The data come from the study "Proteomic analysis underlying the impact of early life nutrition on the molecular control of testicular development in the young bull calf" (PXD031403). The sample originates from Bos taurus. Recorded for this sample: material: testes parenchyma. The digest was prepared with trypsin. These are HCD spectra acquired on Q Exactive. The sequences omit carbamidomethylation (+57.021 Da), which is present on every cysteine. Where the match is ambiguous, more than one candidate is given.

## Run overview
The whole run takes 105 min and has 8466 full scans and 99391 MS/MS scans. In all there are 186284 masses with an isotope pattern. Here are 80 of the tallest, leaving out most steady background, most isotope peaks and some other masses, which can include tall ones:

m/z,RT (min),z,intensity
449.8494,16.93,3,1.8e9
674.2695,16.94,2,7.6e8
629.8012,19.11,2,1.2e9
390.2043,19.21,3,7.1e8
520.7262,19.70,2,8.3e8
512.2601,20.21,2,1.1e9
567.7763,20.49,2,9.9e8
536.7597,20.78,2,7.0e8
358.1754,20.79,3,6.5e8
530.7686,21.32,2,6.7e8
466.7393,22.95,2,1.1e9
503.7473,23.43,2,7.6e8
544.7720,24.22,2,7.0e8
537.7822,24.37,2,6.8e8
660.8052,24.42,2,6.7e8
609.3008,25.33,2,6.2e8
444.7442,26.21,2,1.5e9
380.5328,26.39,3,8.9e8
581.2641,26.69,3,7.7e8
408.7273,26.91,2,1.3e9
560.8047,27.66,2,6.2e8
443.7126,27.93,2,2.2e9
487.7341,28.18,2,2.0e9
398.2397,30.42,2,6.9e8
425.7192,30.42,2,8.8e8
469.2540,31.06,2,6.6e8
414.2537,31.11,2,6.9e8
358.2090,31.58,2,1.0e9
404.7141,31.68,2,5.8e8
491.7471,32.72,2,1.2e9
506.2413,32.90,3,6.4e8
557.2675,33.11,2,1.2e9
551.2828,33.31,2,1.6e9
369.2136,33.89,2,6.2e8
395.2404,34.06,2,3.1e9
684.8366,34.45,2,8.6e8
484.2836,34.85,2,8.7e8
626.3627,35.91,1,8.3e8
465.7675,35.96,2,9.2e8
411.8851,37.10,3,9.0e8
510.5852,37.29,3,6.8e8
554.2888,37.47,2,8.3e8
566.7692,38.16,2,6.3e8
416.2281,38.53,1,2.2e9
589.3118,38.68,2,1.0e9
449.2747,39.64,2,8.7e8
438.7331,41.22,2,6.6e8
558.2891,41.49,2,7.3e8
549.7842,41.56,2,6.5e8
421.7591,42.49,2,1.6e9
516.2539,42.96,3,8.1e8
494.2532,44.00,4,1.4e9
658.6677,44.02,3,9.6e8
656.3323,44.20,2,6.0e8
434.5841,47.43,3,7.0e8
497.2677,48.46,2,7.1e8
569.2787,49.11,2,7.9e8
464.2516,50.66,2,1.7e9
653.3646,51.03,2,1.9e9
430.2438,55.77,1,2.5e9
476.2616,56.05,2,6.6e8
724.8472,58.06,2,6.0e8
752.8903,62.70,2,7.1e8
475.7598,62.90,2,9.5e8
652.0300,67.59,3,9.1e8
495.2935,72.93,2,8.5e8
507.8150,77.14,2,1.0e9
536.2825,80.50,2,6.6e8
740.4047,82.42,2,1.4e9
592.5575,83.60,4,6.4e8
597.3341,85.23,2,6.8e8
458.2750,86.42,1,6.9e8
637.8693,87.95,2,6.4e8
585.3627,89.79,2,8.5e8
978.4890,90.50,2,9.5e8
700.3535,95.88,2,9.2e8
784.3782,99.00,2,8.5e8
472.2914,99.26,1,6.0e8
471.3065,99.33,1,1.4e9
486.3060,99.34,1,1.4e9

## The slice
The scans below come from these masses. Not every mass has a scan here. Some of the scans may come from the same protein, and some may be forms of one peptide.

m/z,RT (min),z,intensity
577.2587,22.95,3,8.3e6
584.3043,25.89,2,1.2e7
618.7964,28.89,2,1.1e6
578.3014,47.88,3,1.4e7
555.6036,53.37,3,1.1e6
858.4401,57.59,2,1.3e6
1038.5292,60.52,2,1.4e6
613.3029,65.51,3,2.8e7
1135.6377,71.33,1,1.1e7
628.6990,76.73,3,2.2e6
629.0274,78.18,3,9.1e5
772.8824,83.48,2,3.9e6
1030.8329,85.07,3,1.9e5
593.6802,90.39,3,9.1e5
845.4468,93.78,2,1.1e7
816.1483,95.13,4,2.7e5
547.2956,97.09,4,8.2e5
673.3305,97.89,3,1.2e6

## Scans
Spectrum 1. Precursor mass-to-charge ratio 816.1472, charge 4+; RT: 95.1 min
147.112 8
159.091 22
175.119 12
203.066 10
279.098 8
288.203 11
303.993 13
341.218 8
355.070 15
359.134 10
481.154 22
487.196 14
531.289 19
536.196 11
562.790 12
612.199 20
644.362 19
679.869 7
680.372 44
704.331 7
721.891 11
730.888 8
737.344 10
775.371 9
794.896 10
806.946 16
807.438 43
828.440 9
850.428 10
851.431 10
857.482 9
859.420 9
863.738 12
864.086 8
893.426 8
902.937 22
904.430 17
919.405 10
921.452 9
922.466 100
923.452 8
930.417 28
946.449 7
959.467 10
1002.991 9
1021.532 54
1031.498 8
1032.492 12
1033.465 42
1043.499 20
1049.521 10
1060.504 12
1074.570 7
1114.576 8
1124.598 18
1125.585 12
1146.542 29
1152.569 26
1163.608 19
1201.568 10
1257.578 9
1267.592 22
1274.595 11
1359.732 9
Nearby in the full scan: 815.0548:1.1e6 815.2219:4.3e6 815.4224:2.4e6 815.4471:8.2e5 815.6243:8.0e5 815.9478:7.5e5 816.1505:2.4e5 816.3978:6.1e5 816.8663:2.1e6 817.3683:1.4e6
Fragment annotation:
* 175.119 = y1
* 562.790 = y9 2+
* 794.896 = y13 2+
* 850.428 = y14-H2O 2+
* 859.420 = y14 2+
* 902.937 = y15 2+
* 930.417 = b8
* 959.467 = y16 2+
* 1002.991 = y17 2+
* 1043.499 = b9
* 1060.504 = y18 2+
* 1124.598 = y9
* 1257.578 = b11
Call: RATLDEEDLVDSLSESDVYPNHLQVNFR 90%
From: Endothelin-converting enzyme 1 (ECE1, P42891)

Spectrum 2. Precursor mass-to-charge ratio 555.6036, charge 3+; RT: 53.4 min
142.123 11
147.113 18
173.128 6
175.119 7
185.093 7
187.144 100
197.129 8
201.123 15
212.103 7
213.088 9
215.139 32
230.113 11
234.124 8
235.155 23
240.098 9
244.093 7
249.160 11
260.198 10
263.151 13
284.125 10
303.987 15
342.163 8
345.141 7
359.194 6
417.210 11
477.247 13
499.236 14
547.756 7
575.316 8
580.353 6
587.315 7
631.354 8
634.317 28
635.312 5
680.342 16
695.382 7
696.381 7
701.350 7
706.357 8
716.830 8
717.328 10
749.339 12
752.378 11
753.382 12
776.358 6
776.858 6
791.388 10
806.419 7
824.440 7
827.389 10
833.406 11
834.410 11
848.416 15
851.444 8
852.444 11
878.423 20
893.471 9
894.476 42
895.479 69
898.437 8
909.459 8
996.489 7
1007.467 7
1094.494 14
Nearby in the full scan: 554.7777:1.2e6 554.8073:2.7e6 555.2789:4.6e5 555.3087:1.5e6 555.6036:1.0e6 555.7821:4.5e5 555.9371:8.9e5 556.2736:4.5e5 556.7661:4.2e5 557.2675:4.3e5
Fragment annotation:
* 147.113 = y1
* 187.144 = a2
* 197.129 = b2-H2O
* 215.139 = b2
* 260.198 = y2
* 345.141 = internal-TQD
* 547.756 = y9 2+
* 631.354 = y5
* 716.830 = y12-H2O 2+
* 717.328 = y12-NH3 2+
* 776.358 = y13 2+
* 776.858 = y13 2+ isotope
* 791.388 = y6
* 878.423 = y7
* 1007.467 = y8
* 1094.494 = y9
Call: ITQDLSESCFSHLK 99%
From: Conserved oligomeric Golgi complex subunit 2 (COG2, F1MQ89)

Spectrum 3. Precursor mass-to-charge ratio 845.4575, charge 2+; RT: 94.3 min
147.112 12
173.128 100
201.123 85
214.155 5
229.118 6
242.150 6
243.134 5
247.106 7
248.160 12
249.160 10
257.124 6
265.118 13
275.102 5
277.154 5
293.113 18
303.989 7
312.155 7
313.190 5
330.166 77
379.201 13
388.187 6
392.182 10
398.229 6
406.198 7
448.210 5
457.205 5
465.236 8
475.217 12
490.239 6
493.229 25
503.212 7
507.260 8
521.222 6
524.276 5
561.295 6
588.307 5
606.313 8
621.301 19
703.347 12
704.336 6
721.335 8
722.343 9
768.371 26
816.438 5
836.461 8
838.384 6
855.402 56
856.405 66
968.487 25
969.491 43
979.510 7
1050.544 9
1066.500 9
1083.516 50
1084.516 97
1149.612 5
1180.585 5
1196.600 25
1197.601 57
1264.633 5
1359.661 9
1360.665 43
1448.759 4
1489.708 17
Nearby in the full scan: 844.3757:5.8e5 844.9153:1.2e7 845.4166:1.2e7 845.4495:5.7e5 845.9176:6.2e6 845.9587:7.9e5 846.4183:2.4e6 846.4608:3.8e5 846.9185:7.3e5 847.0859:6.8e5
Fragment annotation:
* 147.112 = y1
* 214.155 = a2
* 242.150 = b2
* 313.190 = b3
* 524.276 = b5-NH3
* 816.438 = y7
* 979.510 = y8
* 1050.544 = y9
* 1149.612 = y10
* 1264.633 = y11
* 1448.759 = y13
Call: QLALDVAYLGEQIEK 90%
From: Conserved oligomeric Golgi complex subunit 2 (COG2, F1MQ89)
Probably mixed in: SLEYLDLSFNQMTK, 2+, precursor 844.91. Ions: b2 201.123, y2 248.160, b3 330.166, y3 379.201, b4 493.229, y4 507.260, b5 606.313, y5 621.301, b6 721.335, y6 768.371, y7 855.402, y8 968.487, y9 1083.516, y10 1196.600, y11 1359.661

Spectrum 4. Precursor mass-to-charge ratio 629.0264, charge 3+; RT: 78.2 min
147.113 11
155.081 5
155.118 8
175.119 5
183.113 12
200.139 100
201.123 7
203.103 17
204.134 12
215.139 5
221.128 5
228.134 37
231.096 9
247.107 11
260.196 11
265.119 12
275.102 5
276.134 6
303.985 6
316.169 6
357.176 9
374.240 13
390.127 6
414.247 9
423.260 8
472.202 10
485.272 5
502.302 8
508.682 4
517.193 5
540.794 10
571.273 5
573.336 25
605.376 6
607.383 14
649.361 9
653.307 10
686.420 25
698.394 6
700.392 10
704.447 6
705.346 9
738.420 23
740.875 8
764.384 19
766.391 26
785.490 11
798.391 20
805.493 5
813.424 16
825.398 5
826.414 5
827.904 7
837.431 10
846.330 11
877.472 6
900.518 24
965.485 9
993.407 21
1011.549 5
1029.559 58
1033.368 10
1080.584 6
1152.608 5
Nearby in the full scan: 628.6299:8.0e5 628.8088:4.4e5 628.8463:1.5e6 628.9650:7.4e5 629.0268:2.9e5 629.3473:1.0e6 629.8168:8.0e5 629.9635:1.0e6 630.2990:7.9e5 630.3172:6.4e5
Fragment annotation:
* 175.119 = y1
* 414.247 = y4
* 540.794 = y11 2+
* 605.376 = b6
* 698.394 = y7
* 704.447 = b7
* 805.493 = b8
* 813.424 = y8
* 1080.584 = y11
Call: GHLLLAVTPGLN(deam)GQVPAAR 85%; alternatively another sequence or form 15%
From: TAP binding protein (TAPBP, A0AAA9SIH1)

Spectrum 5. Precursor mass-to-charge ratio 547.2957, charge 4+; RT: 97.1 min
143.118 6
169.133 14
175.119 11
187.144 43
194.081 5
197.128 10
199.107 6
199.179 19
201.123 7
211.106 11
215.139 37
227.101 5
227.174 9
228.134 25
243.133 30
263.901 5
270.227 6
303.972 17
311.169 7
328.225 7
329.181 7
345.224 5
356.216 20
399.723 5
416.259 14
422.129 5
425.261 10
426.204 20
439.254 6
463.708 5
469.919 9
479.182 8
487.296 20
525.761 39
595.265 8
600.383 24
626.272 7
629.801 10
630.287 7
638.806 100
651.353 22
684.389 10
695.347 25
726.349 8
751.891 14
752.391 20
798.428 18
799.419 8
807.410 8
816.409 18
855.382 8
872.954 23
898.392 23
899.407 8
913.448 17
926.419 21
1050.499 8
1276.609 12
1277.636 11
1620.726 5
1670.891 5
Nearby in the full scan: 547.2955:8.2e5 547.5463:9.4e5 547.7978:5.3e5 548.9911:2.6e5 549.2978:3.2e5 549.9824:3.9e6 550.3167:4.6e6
Fragment annotation:
* 175.119 = y1
* 187.144 = internal-TL-CO
* 197.128 = internal-TL-H2O
* 199.107 = internal-PE-CO
* 199.179 = internal-LL-CO
* 211.106 = b2-NH3
* 215.139 = internal-TL
* 227.101 = internal-PE
* 227.174 = internal-LL
* 228.134 = b2
* 243.133 = internal-LE
* 311.169 = b3-H2O
* 328.225 = internal-TLL
* 329.181 = b3
* 356.216 = internal-LLE
* 399.723 = y6 2+
* 425.261 = y3
* 426.204 = y10 3+
* 525.761 = y8 2+
* 629.801 = y10-H2O 2+
* 630.287 = y10-NH3 2+
* 638.806 = y10 2+
* 651.353 = y5
* 684.389 = b6
* 695.347 = y11 2+
* 751.891 = y12 2+
* 752.391 = y12 2+ isotope
* 798.428 = y6
* 807.410 = y13-H2O 2+
* 816.409 = y13 2+
* 872.954 = y14 2+
* 913.448 = y7
* 1050.499 = y8
* 1276.609 = y10
Call: VQTLLELLPEHDFPEHLR 99%
From: Lactosylceramide alpha-2,3-sialyltransferase (ST3GAL5, Q70D51)

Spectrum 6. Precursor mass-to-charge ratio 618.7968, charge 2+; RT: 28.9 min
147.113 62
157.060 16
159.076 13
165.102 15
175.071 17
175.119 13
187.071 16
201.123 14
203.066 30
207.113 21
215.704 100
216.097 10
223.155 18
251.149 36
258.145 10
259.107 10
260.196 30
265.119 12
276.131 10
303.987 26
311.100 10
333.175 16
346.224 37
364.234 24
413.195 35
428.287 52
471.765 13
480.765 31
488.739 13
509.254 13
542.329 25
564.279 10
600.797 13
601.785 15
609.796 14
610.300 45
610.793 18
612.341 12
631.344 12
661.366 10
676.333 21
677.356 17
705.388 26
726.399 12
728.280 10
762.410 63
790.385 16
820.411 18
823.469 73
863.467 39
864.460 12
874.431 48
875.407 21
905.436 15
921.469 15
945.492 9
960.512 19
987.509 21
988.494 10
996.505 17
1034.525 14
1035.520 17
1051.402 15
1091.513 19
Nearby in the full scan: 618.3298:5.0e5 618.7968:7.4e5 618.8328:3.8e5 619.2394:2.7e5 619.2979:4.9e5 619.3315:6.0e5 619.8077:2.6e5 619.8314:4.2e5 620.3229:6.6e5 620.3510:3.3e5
Fragment annotation:
* 147.113 = y1
* 175.071 = a2
* 203.066 = b2
* 260.196 = y2
* 428.287 = y4
* 509.254 = y10-NH3 2+
* 542.329 = y5
* 609.796 = precursor-H2O 2+
* 705.388 = y6
* 762.410 = y7
* 863.467 = y8
* 1034.525 = y10
* 1035.520 = y10 isotope
Call: SDGNTGYNPALK 99%
From: Ig heavy chain variable region (A0A6B9SDZ9)

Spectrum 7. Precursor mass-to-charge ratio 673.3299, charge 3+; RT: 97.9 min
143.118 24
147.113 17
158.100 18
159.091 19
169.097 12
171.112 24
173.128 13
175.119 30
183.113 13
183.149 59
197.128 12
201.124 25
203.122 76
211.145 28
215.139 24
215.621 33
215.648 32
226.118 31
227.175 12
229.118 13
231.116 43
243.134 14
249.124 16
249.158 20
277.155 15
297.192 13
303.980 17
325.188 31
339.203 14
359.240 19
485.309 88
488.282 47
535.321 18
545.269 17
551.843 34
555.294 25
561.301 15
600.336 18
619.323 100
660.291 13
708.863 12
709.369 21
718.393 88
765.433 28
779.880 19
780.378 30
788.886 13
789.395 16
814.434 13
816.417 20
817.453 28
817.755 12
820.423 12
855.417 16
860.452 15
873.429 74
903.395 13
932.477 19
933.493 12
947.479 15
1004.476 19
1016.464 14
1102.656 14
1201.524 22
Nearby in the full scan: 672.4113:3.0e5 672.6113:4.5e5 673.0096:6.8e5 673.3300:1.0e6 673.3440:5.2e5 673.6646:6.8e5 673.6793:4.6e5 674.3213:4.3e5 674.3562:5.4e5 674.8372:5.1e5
Fragment annotation:
* 143.118 = a2
* 171.112 = b2
* 175.119 = y1
* 359.240 = y3
* 488.282 = y4
* 619.323 = y5
* 718.393 = y6
* 817.453 = y7
* 932.477 = y8
* 1201.524 = b12
Call: AVADALETGEEDVVMEALR 90%
From: Chaperone Ric-8A (RIC8A, Q5E9J8)

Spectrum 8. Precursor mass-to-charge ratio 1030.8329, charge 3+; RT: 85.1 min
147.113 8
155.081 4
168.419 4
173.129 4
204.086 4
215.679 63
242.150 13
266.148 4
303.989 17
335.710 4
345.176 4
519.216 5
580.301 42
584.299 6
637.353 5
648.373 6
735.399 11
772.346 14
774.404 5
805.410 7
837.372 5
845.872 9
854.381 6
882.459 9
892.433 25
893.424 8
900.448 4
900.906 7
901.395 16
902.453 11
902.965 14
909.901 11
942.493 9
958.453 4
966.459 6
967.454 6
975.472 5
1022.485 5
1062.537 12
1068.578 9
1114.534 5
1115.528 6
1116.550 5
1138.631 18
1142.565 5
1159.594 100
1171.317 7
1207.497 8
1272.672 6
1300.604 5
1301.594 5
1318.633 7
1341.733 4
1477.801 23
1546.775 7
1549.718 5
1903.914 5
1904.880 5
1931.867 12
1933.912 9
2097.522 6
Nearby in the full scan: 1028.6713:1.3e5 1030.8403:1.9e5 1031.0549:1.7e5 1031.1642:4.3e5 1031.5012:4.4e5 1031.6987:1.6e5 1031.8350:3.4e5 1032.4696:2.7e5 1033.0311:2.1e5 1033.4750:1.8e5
Fragment annotation:
* 147.113 = y1
* 155.081 = internal-PG
* 242.150 = b2
* 345.176 = internal-ISGS
* 519.216 = internal-NEFQ
* 580.301 = y12 2+
* 772.346 = b13 2+
* 774.404 = y15 2+
* 805.410 = y8
* 837.372 = b14-NH3 2+
* 845.872 = b14 2+
* 892.433 = y9
* 900.906 = b15-H2O 2+
* 901.395 = b15-NH3 2+
* 909.901 = b15 2+
* 966.459 = b16 2+
* 1062.537 = y11
* 1114.534 = b9
* 1115.528 = b9 isotope
* 1142.565 = y12-NH3
* 1159.594 = y12
* 1272.672 = y13
* 1300.604 = b11
* 1931.867 = b16
Call: LQTNWDRAEGENEFQIPGISGSASDQLK 90%
From: Spartin (SPART, A0JNJ3)

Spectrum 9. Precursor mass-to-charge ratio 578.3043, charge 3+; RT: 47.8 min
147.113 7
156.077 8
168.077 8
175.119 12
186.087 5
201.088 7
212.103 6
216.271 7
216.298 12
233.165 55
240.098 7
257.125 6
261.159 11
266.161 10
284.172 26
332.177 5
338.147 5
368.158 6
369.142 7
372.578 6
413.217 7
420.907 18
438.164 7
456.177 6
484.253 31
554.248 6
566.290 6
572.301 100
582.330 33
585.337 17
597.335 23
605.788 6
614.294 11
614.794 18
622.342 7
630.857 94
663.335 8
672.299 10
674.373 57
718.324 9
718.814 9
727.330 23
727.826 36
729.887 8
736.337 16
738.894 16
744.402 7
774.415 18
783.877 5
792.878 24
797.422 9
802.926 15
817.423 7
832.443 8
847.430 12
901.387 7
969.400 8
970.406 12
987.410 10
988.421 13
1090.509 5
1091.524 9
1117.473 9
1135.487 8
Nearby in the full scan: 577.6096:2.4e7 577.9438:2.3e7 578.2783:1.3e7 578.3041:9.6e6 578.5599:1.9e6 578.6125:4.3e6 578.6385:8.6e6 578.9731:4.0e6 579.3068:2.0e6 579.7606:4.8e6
Fragment annotation:
* 168.077 = b2-H2O
* 175.119 = y1
* 186.087 = b2
* 201.088 = internal-AE
* 240.098 = b3-NH3
* 257.125 = b3
* 368.158 = b4-H2O
* 369.142 = b4-NH3
* 456.177 = b5-NH3
* 572.301 = precursor-H2O 3+
* 582.330 = y10 2+
* 585.337 = y5
* 622.342 = y11-NH3 2+
* 630.857 = y11 2+
* 674.373 = y12 2+
* 729.887 = y13-H2O 2+
* 738.894 = y13 2+
* 774.415 = y14 2+
* 797.422 = y7
* 802.926 = y15 2+
Call: QGAESPPLRPDLAPER 99%
From: TAP binding protein (TAPBP, A0AAA9SIH1)
Probably mixed in: FLQDHGSDSFLAEHK, 3+, precursor 577.61. Ions: y1 147.113, b2 261.159, y2 284.172, y3 413.217, y4 484.253, y5 597.335, y6 744.402

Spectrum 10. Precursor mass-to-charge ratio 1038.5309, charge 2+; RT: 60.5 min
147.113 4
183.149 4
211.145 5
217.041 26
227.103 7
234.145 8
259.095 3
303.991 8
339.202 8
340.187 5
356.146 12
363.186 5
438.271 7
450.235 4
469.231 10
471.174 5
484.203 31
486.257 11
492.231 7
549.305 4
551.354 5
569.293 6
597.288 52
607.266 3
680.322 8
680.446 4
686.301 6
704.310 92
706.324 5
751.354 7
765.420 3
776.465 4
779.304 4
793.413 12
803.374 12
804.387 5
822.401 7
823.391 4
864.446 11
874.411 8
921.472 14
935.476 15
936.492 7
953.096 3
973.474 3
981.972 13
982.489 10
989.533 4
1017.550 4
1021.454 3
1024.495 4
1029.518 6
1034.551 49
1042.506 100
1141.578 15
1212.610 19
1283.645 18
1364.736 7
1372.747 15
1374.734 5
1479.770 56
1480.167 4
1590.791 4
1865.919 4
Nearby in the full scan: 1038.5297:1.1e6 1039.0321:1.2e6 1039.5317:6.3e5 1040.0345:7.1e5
Fragment annotation:
* 147.113 = y1
* 183.149 = a2
* 211.145 = b2
* 227.103 = internal-PE
* 234.145 = y2
* 259.095 = internal-EE
* 339.202 = internal-PVAA
* 340.187 = b3
* 356.146 = internal-PEE
* 363.186 = y3
* 438.271 = internal-PVAAV
* 469.231 = b4
* 471.174 = internal-PDEE
* 484.203 = internal-PEEQ
* 492.231 = y4
* 569.293 = a5
* 597.288 = b5
* 607.266 = y5
* 680.322 = internal-PEEQPV
* 686.301 = y6-H2O
* 704.310 = y6
* 765.420 = a7
* 793.413 = b7
* 803.374 = y7
* 864.446 = b8
* 874.411 = y8
* 935.476 = b9
* 973.474 = y19-NH3 2+
* 1024.495 = y10-H2O
* 1029.518 = precursor-H2O 2+
* 1034.551 = b10
* 1042.506 = y10
* 1141.578 = y11
* 1212.610 = y12
* 1283.645 = y13
* 1372.747 = b14
* 1479.770 = y15
* 1590.791 = y16-NH3
* 1865.919 = y18
Call: IPEEQPVAAVPAAVPDEESK 99%
From: Thioredoxin-related transmembrane protein 2 (TMX2, Q2TBU2)

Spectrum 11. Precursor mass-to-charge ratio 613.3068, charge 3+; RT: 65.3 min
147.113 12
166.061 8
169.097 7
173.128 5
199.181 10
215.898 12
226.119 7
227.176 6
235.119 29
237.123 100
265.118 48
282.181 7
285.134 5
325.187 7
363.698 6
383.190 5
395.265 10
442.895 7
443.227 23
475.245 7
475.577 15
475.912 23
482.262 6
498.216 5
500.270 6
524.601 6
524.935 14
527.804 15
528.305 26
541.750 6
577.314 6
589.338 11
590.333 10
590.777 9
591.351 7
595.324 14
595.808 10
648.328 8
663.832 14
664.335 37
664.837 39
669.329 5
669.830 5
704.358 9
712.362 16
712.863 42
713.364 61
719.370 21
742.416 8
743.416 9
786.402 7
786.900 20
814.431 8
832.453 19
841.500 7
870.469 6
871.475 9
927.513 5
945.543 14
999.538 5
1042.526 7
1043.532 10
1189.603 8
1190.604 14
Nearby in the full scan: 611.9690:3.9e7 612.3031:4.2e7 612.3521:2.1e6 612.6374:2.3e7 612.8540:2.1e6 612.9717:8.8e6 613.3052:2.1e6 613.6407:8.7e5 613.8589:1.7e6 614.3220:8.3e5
Fragment annotation: no assignments
Call: no peptide assigned

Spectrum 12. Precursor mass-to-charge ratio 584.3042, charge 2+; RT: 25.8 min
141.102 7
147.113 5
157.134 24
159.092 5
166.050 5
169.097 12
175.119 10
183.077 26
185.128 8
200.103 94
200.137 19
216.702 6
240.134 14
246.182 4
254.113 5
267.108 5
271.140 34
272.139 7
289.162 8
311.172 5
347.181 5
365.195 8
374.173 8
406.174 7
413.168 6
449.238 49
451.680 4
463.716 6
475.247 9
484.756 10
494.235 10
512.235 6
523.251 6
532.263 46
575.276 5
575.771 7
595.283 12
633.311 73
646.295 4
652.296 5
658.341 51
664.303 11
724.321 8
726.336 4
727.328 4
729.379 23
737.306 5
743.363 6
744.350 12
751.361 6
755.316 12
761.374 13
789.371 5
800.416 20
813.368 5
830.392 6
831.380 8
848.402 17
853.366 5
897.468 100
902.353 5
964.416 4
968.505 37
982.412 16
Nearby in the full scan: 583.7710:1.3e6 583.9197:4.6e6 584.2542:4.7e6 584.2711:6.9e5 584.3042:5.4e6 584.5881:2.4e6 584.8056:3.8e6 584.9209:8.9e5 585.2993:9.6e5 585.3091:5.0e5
Fragment annotation:
* 141.102 = internal-AP-CO
* 147.113 = y1
* 169.097 = internal-AP
* 183.077 = b2-NH3
* 200.103 = b2
* 240.134 = internal-APA
* 246.182 = y2
* 254.113 = b3-NH3
* 271.140 = b3
* 311.172 = internal-APAA
* 365.195 = y7 2+
* 413.168 = internal-PADE
* 449.238 = y9 2+
* 484.756 = y10 2+
* 512.235 = internal-PADEV
* 523.251 = internal-PAAPAD
* 658.341 = y6
* 729.379 = y7
* 800.416 = y8
* 897.468 = y9
* 968.505 = y10
Call: AQAPAAPADEVK 99%
From: Brain acid soluble protein 1 (BASP1, P80724)

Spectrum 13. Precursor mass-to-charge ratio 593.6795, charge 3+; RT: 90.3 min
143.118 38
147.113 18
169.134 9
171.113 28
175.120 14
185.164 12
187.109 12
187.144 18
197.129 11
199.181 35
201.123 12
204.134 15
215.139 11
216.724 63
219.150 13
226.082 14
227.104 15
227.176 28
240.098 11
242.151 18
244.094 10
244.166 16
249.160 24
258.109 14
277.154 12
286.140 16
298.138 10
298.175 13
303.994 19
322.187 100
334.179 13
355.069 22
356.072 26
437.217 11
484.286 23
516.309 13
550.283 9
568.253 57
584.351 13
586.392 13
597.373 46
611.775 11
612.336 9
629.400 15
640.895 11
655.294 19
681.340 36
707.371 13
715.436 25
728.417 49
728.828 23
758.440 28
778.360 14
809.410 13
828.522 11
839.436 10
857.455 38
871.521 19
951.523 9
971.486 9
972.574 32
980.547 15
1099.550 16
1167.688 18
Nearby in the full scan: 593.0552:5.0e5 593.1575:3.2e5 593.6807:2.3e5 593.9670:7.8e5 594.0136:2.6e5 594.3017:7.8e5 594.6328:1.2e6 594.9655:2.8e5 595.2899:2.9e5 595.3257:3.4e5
Fragment annotation:
* 147.113 = y1
* 242.151 = b2
* 244.166 = y2
* 584.351 = y10 2+
* 586.392 = y5
* 612.336 = b5
* 640.895 = y11 2+
* 715.436 = y6
* 828.522 = y7
* 951.523 = b8
* 1167.688 = y10
Call: LQEQLPELLETIKPK 90%
From: Conserved oligomeric Golgi complex subunit 2 (COG2, F1MQ89)
Probably mixed in: IRVDIMENQIMDFR, 3+, precursor 593.97. Ions: y1 175.120, y2 322.187, y3 437.217, b4 484.286, y4 568.253, b5 597.373, y5 681.340, b6 728.417, b7 857.455

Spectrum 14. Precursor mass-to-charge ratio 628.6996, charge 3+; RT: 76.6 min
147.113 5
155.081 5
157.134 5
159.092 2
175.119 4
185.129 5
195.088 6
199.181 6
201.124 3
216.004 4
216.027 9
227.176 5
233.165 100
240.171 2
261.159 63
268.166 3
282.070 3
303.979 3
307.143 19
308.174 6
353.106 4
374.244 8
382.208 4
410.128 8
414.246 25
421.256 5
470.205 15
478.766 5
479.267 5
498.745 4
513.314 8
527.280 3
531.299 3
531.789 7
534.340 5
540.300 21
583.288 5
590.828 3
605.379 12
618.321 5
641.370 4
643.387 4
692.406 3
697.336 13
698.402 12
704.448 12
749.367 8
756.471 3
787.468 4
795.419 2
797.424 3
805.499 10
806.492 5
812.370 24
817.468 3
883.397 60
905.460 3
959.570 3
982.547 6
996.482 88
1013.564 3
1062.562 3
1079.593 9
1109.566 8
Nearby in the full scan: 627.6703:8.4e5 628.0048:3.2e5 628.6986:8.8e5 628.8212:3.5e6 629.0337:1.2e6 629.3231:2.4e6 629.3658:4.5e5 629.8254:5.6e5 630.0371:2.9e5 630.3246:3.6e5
Compared with scan 4, the neutral mass is about 0.98 Da lighter. The peaks in common include scan 4's b6, b7, b8, y1, y4 and y7. Shifted by that mass, divided by the ion's charge: that scan's y11 to 1079.593, y11 2+ to 540.300.
Fragment annotation:
* 175.119 = y1
* 195.088 = b2
* 268.166 = internal-PGL
* 308.174 = b3
* 382.208 = internal-PGLN
* 414.246 = y4
* 421.256 = b4
* 513.314 = y5
* 531.789 = y11-NH3 2+
* 534.340 = b5
* 540.300 = y11 2+
* 590.828 = y12 2+
* 605.379 = b6
* 641.370 = y6
* 698.402 = y7
* 704.448 = b7
* 795.419 = y8-NH3
* 805.499 = b8
* 959.570 = b10
* 982.547 = y10
* 1062.562 = y11-NH3
* 1079.593 = y11
Call: GHLLLAVTPGLNGQVPAAR 99%
From: TAP binding protein (TAPBP, A0AAA9SIH1)
Probably mixed in: FLLADNLYCK, 2+, precursor 628.82. Ions: y1 147.113, b2 261.159, y2 307.143, b3 374.244, y3 470.205, y4 583.288, y5 697.336, y7 883.397, y8 996.482, y9 1109.566

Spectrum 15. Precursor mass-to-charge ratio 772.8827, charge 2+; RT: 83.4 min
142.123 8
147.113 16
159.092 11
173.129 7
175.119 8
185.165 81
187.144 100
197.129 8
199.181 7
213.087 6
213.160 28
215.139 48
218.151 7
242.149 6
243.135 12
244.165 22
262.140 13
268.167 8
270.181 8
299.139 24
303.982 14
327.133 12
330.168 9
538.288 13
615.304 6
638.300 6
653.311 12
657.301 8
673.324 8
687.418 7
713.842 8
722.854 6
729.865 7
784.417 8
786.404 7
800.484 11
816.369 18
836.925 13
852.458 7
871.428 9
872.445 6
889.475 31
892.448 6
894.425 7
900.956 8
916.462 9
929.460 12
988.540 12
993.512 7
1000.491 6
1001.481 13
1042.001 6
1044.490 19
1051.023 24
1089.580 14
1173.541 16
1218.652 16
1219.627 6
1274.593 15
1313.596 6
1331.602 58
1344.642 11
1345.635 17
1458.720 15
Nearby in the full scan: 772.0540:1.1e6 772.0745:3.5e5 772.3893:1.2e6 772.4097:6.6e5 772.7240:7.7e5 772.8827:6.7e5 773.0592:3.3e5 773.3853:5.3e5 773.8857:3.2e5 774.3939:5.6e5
Fragment annotation:
* 175.119 = y1
* 299.139 = a2
* 327.133 = b2
* 687.418 = y6
* 872.445 = y8-NH3
* 889.475 = y8
* 988.540 = y9
* 1089.580 = y10
Call: YYETVSDVLNSVR 90%
From: Conserved oligomeric Golgi complex subunit 2 (COG2, F1MQ89)
Probably mixed in: VLGTEDLYDYIDK, 2+, precursor 772.38. Ions: y1 147.113, b2 213.160, y2 262.140, b3 270.181, y4 538.288, y5 653.311, y7 929.460, y8 1044.490, y11 1331.602

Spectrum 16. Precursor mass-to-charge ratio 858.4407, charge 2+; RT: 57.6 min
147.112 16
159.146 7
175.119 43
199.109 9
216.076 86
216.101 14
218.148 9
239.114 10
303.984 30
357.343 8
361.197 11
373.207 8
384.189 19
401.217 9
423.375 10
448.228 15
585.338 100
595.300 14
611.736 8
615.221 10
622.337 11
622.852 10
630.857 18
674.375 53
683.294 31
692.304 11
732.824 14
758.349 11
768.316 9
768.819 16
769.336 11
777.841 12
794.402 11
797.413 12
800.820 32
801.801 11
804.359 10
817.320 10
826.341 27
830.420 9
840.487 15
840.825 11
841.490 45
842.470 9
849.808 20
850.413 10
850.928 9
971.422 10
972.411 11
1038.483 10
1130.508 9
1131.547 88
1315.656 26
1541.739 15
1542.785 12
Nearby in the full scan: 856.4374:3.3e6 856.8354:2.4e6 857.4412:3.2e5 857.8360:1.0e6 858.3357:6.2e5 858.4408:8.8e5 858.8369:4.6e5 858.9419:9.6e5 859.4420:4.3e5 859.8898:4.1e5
Compared with scan 9, this peptide measures about 17.02 Da lighter. Recurring here: scan 9's y1, y5, y7, y11 2+ and y12 2+.
Fragment annotation:
* 175.119 = y1
* 384.189 = y3-NH3
* 401.217 = y3
* 585.338 = y5
* 622.337 = y11-NH3 2+
* 630.857 = y11 2+
* 674.375 = y12 2+
* 794.402 = y15-NH3 2+
* 797.413 = y7
* 1131.547 = b11
* 1315.656 = b13
* 1541.739 = b15
Call: (pyro)-QGAESPPLRPDLAPER 90%
From: TAP binding protein (TAPBP, A0AAA9SIH1)

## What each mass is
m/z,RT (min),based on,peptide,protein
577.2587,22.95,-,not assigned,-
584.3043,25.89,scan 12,AQAPAAPADEVK,BASP1
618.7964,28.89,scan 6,SDGNTGYNPALK,Ig heavy chain variable region (A0A6B9SDZ9)
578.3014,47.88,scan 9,QGAESPPLRPDLAPER,TAPBP
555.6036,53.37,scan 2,ITQDLSESCFSHLK,COG2
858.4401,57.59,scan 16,(pyro)-QGAESPPLRPDLAPER,TAPBP
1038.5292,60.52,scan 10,IPEEQPVAAVPAAVPDEESK,TMX2
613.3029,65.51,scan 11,not assigned,-
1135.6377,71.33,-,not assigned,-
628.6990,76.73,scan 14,GHLLLAVTPGLNGQVPAAR,TAPBP
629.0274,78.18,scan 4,GHLLLAVTPGLN(deam)GQVPAAR,TAPBP
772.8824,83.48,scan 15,YYETVSDVLNSVR,COG2
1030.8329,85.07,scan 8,LQTNWDRAEGENEFQIPGISGSASDQLK,SPART
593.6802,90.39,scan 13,LQEQLPELLETIKPK,COG2
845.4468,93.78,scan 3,QLALDVAYLGEQIEK,COG2
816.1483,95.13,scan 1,RATLDEEDLVDSLSESDVYPNHLQVNFR,ECE1
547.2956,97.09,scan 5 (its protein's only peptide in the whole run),VQTLLELLPEHDFPEHLR,ST3GAL5 (rests on one peptide)
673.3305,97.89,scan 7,AVADALETGEEDVVMEALR,RIC8A

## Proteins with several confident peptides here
- Scans 2, 3, 13 and 15: 4 peptides of Conserved oligomeric Golgi complex subunit 2 (COG2, F1MQ89). These scans cover residues 523-537, 571-584, 646-658 and 695-709 of its 739 residues.
- Scans 4, 9, 14 and 16: 2 peptides of TAP binding protein (TAPBP, A0AAA9SIH1). These scans cover residues 49-64 and 213-231 of its 494 residues.